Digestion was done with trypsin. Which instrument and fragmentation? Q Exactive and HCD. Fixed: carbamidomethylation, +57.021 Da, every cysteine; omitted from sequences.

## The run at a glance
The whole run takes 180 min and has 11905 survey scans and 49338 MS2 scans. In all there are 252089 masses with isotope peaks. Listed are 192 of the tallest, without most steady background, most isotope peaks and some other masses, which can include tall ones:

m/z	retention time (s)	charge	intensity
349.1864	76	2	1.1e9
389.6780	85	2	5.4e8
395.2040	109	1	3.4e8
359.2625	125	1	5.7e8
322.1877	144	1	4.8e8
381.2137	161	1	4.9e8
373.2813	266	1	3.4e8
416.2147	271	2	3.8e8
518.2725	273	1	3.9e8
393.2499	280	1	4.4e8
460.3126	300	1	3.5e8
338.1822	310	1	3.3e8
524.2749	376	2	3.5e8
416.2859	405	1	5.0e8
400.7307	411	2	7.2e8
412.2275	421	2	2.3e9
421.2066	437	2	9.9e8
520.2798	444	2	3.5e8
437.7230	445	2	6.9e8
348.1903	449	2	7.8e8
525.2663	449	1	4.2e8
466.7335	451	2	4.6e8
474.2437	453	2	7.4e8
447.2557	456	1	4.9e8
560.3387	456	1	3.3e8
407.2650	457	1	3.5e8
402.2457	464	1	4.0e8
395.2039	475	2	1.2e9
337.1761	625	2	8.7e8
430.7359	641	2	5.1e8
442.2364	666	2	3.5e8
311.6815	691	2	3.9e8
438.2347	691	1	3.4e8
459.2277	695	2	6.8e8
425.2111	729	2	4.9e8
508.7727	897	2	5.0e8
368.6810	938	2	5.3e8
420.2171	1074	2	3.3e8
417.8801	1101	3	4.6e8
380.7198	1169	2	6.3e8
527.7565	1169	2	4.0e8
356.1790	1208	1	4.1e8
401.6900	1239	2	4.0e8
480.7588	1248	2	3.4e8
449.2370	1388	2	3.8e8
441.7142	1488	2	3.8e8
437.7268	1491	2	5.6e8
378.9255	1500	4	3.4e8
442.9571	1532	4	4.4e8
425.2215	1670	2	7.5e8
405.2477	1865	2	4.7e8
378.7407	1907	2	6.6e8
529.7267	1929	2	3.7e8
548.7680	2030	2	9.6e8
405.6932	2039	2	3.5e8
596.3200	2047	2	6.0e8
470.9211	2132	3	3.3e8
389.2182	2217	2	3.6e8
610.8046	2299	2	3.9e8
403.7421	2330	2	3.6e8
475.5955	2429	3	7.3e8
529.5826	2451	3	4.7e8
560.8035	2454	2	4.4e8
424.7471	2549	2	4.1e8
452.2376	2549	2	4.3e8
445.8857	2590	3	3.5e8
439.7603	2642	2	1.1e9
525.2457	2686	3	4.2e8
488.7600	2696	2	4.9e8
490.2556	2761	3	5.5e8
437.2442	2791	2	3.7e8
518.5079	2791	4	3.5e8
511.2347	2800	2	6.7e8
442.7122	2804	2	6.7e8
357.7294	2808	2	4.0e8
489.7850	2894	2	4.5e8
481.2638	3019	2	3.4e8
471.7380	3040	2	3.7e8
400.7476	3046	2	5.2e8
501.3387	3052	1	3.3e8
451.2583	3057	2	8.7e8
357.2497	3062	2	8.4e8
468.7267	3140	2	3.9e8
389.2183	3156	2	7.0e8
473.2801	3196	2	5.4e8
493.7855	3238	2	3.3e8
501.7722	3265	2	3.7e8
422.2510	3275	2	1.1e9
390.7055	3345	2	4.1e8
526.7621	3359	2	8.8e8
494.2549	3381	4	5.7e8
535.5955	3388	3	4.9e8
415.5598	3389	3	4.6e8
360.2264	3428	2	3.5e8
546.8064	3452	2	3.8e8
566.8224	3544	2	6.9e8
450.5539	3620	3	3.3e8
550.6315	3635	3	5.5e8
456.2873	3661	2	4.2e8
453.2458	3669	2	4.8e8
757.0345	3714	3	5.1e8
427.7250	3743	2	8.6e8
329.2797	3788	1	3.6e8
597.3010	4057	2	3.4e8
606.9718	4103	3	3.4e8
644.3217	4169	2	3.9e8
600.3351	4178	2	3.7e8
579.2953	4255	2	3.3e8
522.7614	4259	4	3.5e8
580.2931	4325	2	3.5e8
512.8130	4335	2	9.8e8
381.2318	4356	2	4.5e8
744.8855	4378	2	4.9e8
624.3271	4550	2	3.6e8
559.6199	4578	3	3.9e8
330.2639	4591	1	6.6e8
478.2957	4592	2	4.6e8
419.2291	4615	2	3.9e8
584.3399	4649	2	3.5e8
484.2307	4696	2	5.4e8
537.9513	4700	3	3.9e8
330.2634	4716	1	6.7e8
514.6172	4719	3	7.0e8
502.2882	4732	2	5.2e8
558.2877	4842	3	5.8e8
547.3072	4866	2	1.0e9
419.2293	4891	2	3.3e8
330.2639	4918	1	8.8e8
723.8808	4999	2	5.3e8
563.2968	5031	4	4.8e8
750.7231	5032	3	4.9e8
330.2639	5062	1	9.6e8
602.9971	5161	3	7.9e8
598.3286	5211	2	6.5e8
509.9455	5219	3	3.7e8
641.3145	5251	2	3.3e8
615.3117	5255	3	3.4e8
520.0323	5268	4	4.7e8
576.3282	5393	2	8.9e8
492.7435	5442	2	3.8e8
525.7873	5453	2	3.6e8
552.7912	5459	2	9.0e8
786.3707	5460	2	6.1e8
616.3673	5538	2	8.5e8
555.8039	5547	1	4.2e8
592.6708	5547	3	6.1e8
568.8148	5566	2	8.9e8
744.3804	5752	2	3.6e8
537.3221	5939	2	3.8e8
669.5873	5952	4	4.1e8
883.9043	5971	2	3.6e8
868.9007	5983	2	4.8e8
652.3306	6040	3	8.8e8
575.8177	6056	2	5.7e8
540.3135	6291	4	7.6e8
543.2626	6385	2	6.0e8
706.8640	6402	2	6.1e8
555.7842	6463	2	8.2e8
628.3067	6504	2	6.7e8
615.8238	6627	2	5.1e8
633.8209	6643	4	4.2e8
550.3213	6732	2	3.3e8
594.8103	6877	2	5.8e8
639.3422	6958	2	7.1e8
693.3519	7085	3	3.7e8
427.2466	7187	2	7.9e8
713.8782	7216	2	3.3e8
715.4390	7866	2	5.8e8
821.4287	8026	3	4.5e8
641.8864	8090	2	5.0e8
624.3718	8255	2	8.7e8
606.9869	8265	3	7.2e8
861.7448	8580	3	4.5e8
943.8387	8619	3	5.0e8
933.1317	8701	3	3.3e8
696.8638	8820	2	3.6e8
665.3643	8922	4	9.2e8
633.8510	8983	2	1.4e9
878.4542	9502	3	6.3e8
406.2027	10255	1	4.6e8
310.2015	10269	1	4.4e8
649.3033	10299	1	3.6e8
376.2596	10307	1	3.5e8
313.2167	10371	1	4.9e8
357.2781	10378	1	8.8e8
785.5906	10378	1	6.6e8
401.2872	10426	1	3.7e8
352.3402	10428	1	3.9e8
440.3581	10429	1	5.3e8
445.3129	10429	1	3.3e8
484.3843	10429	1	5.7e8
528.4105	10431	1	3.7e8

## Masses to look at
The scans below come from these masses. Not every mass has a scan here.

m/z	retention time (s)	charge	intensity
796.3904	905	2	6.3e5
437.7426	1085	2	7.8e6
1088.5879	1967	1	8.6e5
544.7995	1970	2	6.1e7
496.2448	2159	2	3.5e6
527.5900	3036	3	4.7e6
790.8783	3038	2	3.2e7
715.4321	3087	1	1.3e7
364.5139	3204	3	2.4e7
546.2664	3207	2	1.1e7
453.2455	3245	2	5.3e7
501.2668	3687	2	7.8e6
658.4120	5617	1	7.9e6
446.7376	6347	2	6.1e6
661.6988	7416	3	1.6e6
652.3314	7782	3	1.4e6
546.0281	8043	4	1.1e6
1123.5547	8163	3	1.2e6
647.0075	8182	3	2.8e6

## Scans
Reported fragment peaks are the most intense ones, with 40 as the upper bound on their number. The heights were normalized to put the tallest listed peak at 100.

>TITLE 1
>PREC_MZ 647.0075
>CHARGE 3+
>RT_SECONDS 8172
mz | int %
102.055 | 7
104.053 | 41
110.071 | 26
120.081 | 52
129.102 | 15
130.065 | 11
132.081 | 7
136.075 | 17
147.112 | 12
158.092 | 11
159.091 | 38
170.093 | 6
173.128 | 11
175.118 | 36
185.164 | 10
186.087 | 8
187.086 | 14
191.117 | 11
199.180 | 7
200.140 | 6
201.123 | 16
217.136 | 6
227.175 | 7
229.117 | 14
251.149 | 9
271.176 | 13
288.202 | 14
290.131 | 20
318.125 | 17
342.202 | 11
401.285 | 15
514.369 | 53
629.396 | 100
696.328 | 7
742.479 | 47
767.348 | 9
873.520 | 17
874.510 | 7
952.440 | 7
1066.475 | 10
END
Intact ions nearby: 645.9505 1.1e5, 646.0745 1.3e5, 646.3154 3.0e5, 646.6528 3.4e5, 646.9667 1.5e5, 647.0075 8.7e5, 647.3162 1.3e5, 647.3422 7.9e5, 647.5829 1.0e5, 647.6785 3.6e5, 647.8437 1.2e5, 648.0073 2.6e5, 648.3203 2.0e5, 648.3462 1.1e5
Possible peptides: {"MWLHQANANMIDLILR": "confident, 99%"}
Identified fragments: y(5) at 629.396, y(4) at 514.369, y(6) at 742.479, Imm-M at 104.053, Imm-W at 159.091, y(1) at 175.118, Imm-H at 110.071, a(2) at 290.131, y(7) at 873.520, b(2) at 318.125, int(ID-CO) at 201.123, y(3) at 401.285, int(ID) at 229.117, y(2) at 288.202, y(2)-NH3 at 271.176, int(IDL) at 342.202, y(1)-NH3 at 158.092, b(9) at 1066.475, int(LH) at 251.149, int(AN) at 186.087, b(8) at 952.440, int(LI-CO) at 199.180, b(5) at 696.328, int(LI) at 227.175

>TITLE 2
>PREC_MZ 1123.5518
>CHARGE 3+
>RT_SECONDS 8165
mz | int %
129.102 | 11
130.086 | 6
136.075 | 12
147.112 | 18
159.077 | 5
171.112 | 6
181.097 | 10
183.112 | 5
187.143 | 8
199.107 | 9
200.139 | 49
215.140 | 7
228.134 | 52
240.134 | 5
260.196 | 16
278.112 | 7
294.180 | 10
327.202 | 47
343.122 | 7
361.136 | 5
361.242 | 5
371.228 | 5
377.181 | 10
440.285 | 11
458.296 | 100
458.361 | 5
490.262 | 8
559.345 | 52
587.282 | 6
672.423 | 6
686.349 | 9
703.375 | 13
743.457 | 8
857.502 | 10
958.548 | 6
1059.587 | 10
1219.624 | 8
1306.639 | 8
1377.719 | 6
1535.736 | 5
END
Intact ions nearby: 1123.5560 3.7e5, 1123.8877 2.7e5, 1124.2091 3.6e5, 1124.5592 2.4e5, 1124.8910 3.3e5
Possible peptides: {"NIVYNVNDDTIGSDTIVSAASCTTNAITPTLK": "confident, 99%"}
Identified fragments: y(4) at 458.296, b(2) at 228.134, y(5) at 559.345, a(2) at 200.139, b(3) at 327.202, y(1) at 147.112, y(2) at 260.196, b(6) at 703.375, Imm-Y at 136.075, y(4)-H2O at 440.285, y(1)-H2O at 129.102, y(10) at 1059.587, int(VYN) at 377.181, y(8) at 857.502, int(TP-H2O) at 181.097, b(6)-NH3 at 686.349, int(TP) at 199.107, y(11) at 1219.624, b(4) at 490.262, y(7) at 743.457, int(TI-CO) at 187.143, y(12) at 1306.639, int(TI) at 215.140, int(YN) at 278.112, b(5)-NH3 at 587.282, y(9) at 958.548, y(6) at 672.423, y(1)-NH3 at 130.086, y(13) at 1377.719, int(IG) at 171.112, int(SA) at 159.077, y(3) at 361.242, int(GSDT) at 361.136, y(15) at 1535.736, int(IVSA) at 371.228

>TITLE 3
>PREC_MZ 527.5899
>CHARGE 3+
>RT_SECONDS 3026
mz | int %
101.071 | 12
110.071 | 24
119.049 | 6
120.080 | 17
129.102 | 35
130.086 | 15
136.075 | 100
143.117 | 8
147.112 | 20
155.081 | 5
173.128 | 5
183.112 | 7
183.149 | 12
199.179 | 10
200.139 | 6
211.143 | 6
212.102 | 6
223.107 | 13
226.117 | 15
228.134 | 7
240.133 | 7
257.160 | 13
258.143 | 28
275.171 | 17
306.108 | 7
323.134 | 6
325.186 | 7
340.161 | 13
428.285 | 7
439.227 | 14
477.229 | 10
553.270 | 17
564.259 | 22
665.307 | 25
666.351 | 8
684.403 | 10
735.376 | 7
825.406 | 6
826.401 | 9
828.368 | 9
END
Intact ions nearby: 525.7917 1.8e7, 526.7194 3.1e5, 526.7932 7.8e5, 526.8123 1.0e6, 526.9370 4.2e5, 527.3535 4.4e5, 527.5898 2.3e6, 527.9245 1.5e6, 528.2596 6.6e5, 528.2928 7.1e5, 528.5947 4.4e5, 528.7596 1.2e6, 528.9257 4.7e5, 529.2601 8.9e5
Possible peptides: {"NPQVNLSYTSSDQK": "confident, 99%"}
Identified fragments: Imm-Y at 136.075, y(1)-H2O at 129.102, y(2)-NH3 at 258.143, y(6) at 665.307, y(5) at 564.259, y(1) at 147.112, y(2) at 275.171, b(5) at 553.270, y(1)-NH3 at 130.086, int(PQ) at 226.117, b(4) at 439.227, y(2)-H2O at 257.160, b(3) at 340.161, Imm-Q at 101.071, y(4) at 477.229, y(7) at 828.368, b(6) at 666.351, int(QV) at 228.134, int(PQV) at 325.186, b(7)-H2O at 735.376, int(QV-CO) at 200.139, b(2) at 212.102, b(3)-NH3 at 323.134

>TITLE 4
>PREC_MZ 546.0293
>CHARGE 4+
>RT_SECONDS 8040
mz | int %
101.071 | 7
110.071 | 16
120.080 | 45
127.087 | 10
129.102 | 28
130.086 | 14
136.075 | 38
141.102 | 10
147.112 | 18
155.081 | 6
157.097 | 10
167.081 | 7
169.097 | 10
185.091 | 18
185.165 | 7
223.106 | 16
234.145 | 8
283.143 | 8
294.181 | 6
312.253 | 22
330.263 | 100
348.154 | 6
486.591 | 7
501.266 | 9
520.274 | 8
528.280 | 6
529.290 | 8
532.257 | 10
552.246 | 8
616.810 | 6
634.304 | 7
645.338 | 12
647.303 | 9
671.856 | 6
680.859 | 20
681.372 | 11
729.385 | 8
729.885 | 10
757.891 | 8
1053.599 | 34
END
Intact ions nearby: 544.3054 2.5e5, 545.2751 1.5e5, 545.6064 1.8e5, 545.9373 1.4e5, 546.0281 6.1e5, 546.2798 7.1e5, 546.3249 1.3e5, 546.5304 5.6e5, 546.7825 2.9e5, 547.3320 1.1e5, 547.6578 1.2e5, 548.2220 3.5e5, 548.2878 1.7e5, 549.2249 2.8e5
Possible peptides: unassigned

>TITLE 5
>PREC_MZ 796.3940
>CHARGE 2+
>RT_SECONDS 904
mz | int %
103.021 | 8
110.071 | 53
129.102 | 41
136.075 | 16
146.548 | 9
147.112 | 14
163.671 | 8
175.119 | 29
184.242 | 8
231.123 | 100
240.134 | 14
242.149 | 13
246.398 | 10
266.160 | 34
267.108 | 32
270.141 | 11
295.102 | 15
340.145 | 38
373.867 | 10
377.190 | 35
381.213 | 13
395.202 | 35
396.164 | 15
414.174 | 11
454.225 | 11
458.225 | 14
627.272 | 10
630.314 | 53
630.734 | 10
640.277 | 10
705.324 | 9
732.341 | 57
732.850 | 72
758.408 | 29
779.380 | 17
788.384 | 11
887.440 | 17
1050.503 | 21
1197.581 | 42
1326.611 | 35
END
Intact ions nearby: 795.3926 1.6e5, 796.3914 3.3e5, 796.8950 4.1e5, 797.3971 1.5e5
Possible peptides: {"KHEFYEKPTQER": "confident, 99%"}
Identified fragments: y(11)²⁺ at 732.341, y(5) at 630.314, Imm-H at 110.071, y(9) at 1197.581, y(10) at 1326.611, b(3) at 395.202, b(3)-H2O at 377.190, b(2) at 266.160, int(HE) at 267.108, y(1) at 175.119, y(6) at 758.408, y(8) at 1050.503, y(7) at 887.440, Imm-Y at 136.075, int(HEF-H2O) at 396.164, int(HEF) at 414.174, b(5) at 705.324

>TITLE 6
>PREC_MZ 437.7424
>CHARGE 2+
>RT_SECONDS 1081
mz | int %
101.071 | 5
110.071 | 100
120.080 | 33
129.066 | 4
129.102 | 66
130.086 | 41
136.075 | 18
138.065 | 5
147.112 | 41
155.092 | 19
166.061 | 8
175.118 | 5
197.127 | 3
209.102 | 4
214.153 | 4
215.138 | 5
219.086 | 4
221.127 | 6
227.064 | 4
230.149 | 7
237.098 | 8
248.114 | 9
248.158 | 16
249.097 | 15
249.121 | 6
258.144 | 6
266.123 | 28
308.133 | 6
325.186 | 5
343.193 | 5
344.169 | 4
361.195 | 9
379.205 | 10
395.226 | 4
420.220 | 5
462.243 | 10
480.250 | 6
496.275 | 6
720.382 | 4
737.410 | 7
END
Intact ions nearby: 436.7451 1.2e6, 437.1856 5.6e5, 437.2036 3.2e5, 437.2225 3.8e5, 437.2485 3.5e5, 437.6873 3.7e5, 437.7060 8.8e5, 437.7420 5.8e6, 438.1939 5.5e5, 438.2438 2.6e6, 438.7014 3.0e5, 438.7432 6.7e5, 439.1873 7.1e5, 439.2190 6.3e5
Possible peptides: {"HQITFTK": "confident, 99%"}
Identified fragments: Imm-H at 110.071, y(1)-H2O at 129.102, y(1) at 147.112, y(1)-NH3 at 130.086, Imm-F at 120.080, b(2) at 266.123, y(2) at 248.158, b(2)-NH3 at 249.097, b(4)-H2O at 462.243, b(3) at 379.205, b(3)-H2O at 361.195, b(2)-H2O at 248.114, y(2)-H2O at 230.149, y(6) at 737.410, int(TF-CO) at 221.127, b(4) at 480.250, y(4) at 496.275, int(TF) at 249.121, int(IT) at 215.138, int(QIT) at 343.193, Imm-Q at 101.071, int(QIT-H2O) at 325.186, y(3) at 395.226, y(6)-NH3 at 720.382, int(IT-H2O) at 197.127

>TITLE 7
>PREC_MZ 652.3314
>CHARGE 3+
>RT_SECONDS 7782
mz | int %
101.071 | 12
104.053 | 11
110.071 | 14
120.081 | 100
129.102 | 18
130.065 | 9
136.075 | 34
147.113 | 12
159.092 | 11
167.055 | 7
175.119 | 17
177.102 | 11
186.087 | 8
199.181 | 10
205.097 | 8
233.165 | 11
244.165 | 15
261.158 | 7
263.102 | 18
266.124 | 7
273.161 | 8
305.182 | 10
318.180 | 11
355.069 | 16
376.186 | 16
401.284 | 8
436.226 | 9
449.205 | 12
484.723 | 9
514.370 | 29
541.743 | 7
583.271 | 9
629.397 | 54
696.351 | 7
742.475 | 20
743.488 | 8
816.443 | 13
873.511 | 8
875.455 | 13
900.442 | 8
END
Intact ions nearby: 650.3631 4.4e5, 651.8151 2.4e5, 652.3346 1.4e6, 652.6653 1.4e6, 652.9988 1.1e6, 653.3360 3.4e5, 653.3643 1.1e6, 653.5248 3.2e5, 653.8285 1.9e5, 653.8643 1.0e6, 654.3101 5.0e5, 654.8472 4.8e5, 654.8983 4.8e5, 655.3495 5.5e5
Against scan 1, the neutral mass is about 15.97 Da heavier. The peaks in common include scan 1's y(1), y(3), y(4), y(5), y(6) and y(7).
Possible peptides: {"M[Oxidation]WLHQANANMIDLILR": "fairly confident, 90%"}
Identified fragments: y(5) at 629.397, y(4) at 514.370, y(6) at 742.475, y(1) at 175.119, Imm-H at 110.071, Imm-Q at 101.071, b(7)²⁺ at 449.205, Imm-M at 104.053, Imm-W at 159.092, b(8)²⁺ at 484.723, y(3) at 401.284, y(7) at 873.511, b(9)²⁺ at 541.743

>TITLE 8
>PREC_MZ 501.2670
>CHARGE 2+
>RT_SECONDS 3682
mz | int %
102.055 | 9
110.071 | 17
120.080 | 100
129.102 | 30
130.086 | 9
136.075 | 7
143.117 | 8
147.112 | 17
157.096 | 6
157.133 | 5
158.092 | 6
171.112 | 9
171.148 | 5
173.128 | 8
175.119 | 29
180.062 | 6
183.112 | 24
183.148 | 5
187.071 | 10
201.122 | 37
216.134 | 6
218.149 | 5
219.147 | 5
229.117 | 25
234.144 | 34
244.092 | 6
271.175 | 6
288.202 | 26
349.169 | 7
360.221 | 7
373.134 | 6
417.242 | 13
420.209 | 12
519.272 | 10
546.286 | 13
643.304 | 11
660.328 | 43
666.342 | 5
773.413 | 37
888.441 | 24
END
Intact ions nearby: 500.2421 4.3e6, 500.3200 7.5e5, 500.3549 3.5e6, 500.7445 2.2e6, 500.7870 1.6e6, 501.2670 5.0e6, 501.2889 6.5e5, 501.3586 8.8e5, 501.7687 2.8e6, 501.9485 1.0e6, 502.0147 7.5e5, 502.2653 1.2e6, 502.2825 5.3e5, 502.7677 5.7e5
Possible peptides: {"LDINEEIR": "confident, 99%"}
Identified fragments: y(5) at 660.328, a(2) at 201.122, y(6) at 773.413, y(1) at 175.119, y(2) at 288.202, b(2) at 229.117, y(7) at 888.441, y(4) at 546.286, y(3) at 417.242, y(5)-NH3 at 643.304, Imm-E at 102.055, y(2)-NH3 at 271.175, int(NE) at 244.092, int(NEE) at 373.134, y(1)-NH3 at 158.092

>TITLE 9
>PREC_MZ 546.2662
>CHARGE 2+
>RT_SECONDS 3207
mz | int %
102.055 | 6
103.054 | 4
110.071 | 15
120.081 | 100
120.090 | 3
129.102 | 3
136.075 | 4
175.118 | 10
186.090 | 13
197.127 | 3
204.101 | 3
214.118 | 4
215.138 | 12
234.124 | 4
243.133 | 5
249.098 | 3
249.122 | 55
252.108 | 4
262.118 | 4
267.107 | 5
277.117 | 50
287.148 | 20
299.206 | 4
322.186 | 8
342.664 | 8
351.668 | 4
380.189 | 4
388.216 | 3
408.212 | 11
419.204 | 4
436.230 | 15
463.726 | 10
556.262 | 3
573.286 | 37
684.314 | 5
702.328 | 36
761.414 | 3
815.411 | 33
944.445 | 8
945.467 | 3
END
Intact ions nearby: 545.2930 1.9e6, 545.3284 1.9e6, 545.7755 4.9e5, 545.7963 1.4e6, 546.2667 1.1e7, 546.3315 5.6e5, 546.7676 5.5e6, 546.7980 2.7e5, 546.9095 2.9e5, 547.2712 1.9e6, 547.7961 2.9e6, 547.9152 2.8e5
Possible peptides: {"FEIEHNFR": "confident, 99%"}
Identified fragments: Imm-F at 120.081, a(2) at 249.122, b(2) at 277.117, y(4) at 573.286, y(5) at 702.328, y(6) at 815.411, y(4)²⁺ at 287.148, y(3) at 436.230, Imm-H at 110.071, int(EI-CO) at 215.138, y(6)²⁺ at 408.212, y(7)-H2O²⁺ at 463.726, y(1) at 175.118, y(5)-H2O²⁺ at 342.664, y(2) at 322.186, Imm-E at 102.055, y(5)-H2O at 684.314, int(EI) at 243.133, int(EH) at 267.107, int(NF-CO) at 234.124, int(NF) at 262.118, int(HN) at 252.108, y(5)²⁺ at 351.668, int(IEH) at 380.189, y(3)-NH3 at 419.204, y(4)-NH3 at 556.262, int(EH-H2O) at 249.098

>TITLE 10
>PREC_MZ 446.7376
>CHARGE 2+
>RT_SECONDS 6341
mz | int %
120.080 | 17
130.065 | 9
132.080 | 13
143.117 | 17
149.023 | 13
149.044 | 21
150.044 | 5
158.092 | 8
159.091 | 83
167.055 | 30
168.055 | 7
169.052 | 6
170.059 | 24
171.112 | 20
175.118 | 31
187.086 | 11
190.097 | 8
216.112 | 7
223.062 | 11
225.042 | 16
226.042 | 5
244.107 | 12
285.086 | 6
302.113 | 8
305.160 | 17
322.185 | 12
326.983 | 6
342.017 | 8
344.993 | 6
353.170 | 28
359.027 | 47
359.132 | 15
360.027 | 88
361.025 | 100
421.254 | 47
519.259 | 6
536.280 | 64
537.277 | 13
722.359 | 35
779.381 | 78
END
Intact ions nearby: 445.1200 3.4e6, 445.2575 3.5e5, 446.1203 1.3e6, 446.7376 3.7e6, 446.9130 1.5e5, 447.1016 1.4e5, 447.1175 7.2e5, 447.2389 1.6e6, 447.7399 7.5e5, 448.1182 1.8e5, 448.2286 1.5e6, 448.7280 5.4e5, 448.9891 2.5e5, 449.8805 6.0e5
Possible peptides: {"LGWN[Deamidated]VFR": "confident, 99%"}
Identified fragments: Imm-W at 159.091, y(6) at 779.381, y(4) at 536.280, y(3) at 421.254, y(5) at 722.359, y(1) at 175.118, y(5)-NH3²⁺ at 353.170, b(2) at 171.112, a(2) at 143.117, y(2)-NH3 at 305.160, Imm-F at 120.080, int(GWN[Deamidated]) at 359.132, y(2) at 322.185, int(GW) at 244.107, y(1)-NH3 at 158.092, int(WN[Deamidated]) at 302.113, int(GW-CO) at 216.112, y(4)-NH3 at 519.259

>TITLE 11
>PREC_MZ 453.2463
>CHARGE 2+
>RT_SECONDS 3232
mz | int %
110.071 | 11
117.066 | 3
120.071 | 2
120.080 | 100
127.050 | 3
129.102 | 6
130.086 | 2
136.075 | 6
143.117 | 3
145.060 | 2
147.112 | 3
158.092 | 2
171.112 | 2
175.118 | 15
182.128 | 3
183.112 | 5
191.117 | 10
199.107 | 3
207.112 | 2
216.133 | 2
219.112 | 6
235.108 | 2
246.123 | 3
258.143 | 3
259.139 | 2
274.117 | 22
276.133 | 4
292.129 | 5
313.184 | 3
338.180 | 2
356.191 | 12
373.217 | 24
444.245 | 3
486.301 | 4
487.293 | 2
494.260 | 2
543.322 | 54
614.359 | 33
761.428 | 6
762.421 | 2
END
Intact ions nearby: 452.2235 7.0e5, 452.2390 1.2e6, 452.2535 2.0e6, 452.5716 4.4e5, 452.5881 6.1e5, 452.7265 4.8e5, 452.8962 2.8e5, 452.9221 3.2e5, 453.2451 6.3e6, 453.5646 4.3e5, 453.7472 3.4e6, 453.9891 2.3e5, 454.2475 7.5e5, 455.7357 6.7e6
Possible peptides: {"GSFAGLPTR": "confident, 99%"}
Identified fragments: Imm-F at 120.080, y(5) at 543.322, y(6) at 614.359, y(3) at 373.217, b(3)-H2O at 274.117, y(1) at 175.118, y(3)-NH3 at 356.191, int(FA-CO) at 191.117, y(7) at 761.428, int(FA) at 219.112, b(3) at 292.129, y(4) at 486.301, int(FAG) at 276.133, a(2) at 117.066, int(PT) at 199.107, b(2)-H2O at 127.050, int(GL-CO) at 143.117, b(2) at 145.060, int(GL) at 171.112, int(SF-CO) at 207.112, y(2)-NH3 at 259.139, y(1)-NH3 at 158.092, int(SF) at 235.108

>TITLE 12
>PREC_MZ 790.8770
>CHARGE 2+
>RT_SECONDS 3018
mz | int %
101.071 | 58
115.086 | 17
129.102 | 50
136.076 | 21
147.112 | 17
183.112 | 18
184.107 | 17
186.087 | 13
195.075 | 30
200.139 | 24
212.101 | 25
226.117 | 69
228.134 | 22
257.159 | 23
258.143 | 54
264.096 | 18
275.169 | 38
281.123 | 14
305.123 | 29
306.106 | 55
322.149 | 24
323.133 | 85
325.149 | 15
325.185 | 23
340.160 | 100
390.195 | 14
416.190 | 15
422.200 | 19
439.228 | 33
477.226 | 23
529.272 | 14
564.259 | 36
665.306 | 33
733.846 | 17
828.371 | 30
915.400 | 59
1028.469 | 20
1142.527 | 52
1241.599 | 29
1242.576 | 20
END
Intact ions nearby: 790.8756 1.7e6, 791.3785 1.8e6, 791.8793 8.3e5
Same neutral mass as scan 3, in a different charge state and at about the same time. The peaks in common include that scan's b(3), b(4), y(1), y(2), y(4), y(5), y(6) and y(7).
Possible peptides: {"NPQVNLSYTSSDQK": "confident, 99%"}
Identified fragments: b(3) at 340.160, b(3)-NH3 at 323.133, int(PQ) at 226.117, y(8) at 915.400, Imm-Q at 101.071, y(2)-NH3 at 258.143, y(10) at 1142.527, y(1)-H2O at 129.102, y(2) at 275.169, y(5) at 564.259, y(6) at 665.306, b(4) at 439.228, b(2)-NH3 at 195.075, y(7) at 828.371, y(11) at 1241.599, b(2) at 212.101, b(3)-H2O at 322.149, int(QV-CO) at 200.139, y(4) at 477.226, y(2)-H2O at 257.159, int(PQV) at 325.185, int(QV) at 228.134, Imm-Y at 136.076, b(4)-NH3 at 422.200, a(2) at 184.107, y(1) at 147.112, y(3) at 390.195

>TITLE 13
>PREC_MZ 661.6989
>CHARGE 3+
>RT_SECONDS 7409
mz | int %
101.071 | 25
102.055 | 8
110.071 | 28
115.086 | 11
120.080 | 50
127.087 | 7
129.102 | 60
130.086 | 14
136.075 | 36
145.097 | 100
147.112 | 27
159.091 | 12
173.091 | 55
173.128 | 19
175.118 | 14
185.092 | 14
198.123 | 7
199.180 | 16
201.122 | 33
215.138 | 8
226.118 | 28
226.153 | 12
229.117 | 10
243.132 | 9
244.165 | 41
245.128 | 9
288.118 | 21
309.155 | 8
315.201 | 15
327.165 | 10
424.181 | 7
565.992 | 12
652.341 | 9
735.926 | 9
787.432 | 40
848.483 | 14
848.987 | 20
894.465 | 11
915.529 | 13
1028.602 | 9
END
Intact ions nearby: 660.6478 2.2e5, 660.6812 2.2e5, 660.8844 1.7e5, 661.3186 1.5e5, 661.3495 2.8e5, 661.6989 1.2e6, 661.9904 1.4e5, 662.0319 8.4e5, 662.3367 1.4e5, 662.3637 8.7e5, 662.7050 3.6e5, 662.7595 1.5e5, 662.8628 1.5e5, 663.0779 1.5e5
Possible peptides: {"TADPQTVELLKPFIDAPK": "confident, 99%"}
Identified fragments: a(2) at 145.097, y(1)-H2O at 129.102, b(2) at 173.091, Imm-F at 120.080, y(2) at 244.165, y(7) at 787.432, int(TV) at 201.122, int(PQ) at 226.118, y(1) at 147.112, Imm-Q at 101.071, b(3) at 288.118, y(15)²⁺ iso1 at 848.987, int(TV-CO) at 173.128, y(3) at 315.201, y(15)²⁺ at 848.483, y(1)-NH3 at 130.086, y(8) at 915.529, y(15)³⁺ at 565.992, y(2)-H2O at 226.153, int(PQT) at 327.165, int(VE) at 229.117, int(EL) at 243.132, int(PF) at 245.128, y(9) at 1028.602, y(13)²⁺ at 735.926, Imm-E at 102.055, int(PQT-H2O) at 309.155, int(EL-CO) at 215.138, int(PQ-CO) at 198.123

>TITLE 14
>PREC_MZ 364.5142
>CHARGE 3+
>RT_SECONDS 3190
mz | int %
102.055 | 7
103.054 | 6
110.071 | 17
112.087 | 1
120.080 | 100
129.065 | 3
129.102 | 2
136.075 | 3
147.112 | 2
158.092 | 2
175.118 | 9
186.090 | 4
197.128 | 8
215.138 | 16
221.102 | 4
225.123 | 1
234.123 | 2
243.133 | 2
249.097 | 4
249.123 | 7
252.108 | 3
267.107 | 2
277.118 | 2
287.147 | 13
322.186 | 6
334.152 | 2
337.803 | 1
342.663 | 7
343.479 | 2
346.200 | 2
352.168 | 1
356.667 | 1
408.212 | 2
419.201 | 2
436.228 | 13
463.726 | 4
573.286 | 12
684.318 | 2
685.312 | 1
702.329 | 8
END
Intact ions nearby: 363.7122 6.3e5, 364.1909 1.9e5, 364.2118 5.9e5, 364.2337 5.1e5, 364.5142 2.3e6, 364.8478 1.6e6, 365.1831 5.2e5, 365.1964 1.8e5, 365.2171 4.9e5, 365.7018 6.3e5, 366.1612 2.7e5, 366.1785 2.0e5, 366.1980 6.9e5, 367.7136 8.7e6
The same neutral mass as scan 9, at another charge and at about the same time. Shared peaks include that scan's b(2), y(1), y(2), y(3), y(4), y(4)²⁺, y(5) and y(6)²⁺.
Possible peptides: {"FEIEHNFR": "confident, 99%"}
Identified fragments: Imm-F at 120.080, Imm-H at 110.071, int(EI-CO) at 215.138, y(4)²⁺ at 287.147, y(3) at 436.228, y(4) at 573.286, y(1) at 175.118, y(5) at 702.329, a(2) at 249.123, y(5)-H2O²⁺ at 342.663, Imm-E at 102.055, y(2) at 322.186, int(EH-H2O) at 249.097, y(7)-H2O²⁺ at 463.726, int(HN) at 252.108, y(3)-NH3 at 419.201, int(EH) at 267.107, int(EI) at 243.133, y(1)-NH3 at 158.092, y(6)²⁺ at 408.212, b(2) at 277.118, y(5)-H2O at 684.318, int(EI-H2O) at 225.123, Imm-R-NH3 at 112.087

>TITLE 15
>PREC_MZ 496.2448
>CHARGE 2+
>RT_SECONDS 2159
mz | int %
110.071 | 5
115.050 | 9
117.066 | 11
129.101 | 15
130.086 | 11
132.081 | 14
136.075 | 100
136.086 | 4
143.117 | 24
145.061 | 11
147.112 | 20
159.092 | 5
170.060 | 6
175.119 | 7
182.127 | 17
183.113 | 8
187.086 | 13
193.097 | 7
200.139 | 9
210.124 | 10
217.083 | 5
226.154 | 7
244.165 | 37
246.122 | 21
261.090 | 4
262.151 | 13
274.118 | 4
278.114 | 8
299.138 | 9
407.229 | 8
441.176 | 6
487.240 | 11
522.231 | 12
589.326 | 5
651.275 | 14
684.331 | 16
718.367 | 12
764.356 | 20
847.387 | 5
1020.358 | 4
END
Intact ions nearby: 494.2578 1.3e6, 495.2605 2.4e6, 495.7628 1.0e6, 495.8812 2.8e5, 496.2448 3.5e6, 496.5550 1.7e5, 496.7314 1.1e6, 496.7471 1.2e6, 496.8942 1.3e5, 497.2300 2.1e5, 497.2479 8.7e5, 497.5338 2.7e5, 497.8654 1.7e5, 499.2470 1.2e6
Possible peptides: {"QVLEMESR": "fairly confident, 95%"}
Identified fragments: y(6) at 764.356, y(5) at 651.275, y(2) at 262.151, y(4) at 522.231, parent-H2O²⁺ at 487.240, b(2)-H2O at 210.124, a(2) at 200.139, y(1) at 175.119

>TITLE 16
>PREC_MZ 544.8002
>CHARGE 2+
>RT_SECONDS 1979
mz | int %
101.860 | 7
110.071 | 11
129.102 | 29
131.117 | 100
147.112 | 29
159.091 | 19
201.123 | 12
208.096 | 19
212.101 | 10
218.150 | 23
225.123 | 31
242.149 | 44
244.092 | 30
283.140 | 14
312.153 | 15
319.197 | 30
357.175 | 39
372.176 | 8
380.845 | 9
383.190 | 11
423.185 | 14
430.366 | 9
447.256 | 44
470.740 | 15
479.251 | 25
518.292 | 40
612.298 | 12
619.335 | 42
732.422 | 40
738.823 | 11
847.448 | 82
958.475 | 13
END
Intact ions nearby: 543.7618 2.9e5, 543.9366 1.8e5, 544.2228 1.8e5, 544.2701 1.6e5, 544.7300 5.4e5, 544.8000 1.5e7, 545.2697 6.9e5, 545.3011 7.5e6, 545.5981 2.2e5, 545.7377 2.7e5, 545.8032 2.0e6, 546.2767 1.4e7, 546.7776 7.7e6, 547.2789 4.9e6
Possible peptides: {"IQDLTAGATAK": "confident, 99%"}
Identified fragments: y(9) at 847.448, y(5) at 447.256, b(2) at 242.149, y(7) at 619.335, y(8) at 732.422, y(6) at 518.292, b(3) at 357.175, b(2)-NH3 at 225.123, int(QD) at 244.092, y(3) at 319.197, y(1)-H2O at 129.102, y(1) at 147.112, y(10)-H2O²⁺ at 479.251, y(2) at 218.150, y(10)-NH3 at 958.475, y(2)-NH3 at 201.123

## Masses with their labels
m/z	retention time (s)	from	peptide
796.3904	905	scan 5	KHEFYEKPTQER
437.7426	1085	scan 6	HQITFTK
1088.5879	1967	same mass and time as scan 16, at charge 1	IQDLTAGATAK
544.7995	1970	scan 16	IQDLTAGATAK
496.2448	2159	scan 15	QVLEMESR
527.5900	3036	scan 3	NPQVNLSYTSSDQK
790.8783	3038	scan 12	NPQVNLSYTSSDQK
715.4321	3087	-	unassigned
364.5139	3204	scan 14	FEIEHNFR
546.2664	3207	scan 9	FEIEHNFR
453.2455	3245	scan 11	GSFAGLPTR
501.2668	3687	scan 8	LDINEEIR
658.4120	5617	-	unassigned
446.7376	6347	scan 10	LGWN[Deamidated]VFR
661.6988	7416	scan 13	TADPQTVELLKPFIDAPK
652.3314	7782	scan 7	M[Oxidation]WLHQANANMIDLILR
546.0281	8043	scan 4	unassigned
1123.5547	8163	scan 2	NIVYNVNDDTIGSDTIVSAASCTTNAITPTLK
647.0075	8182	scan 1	MWLHQANANMIDLILR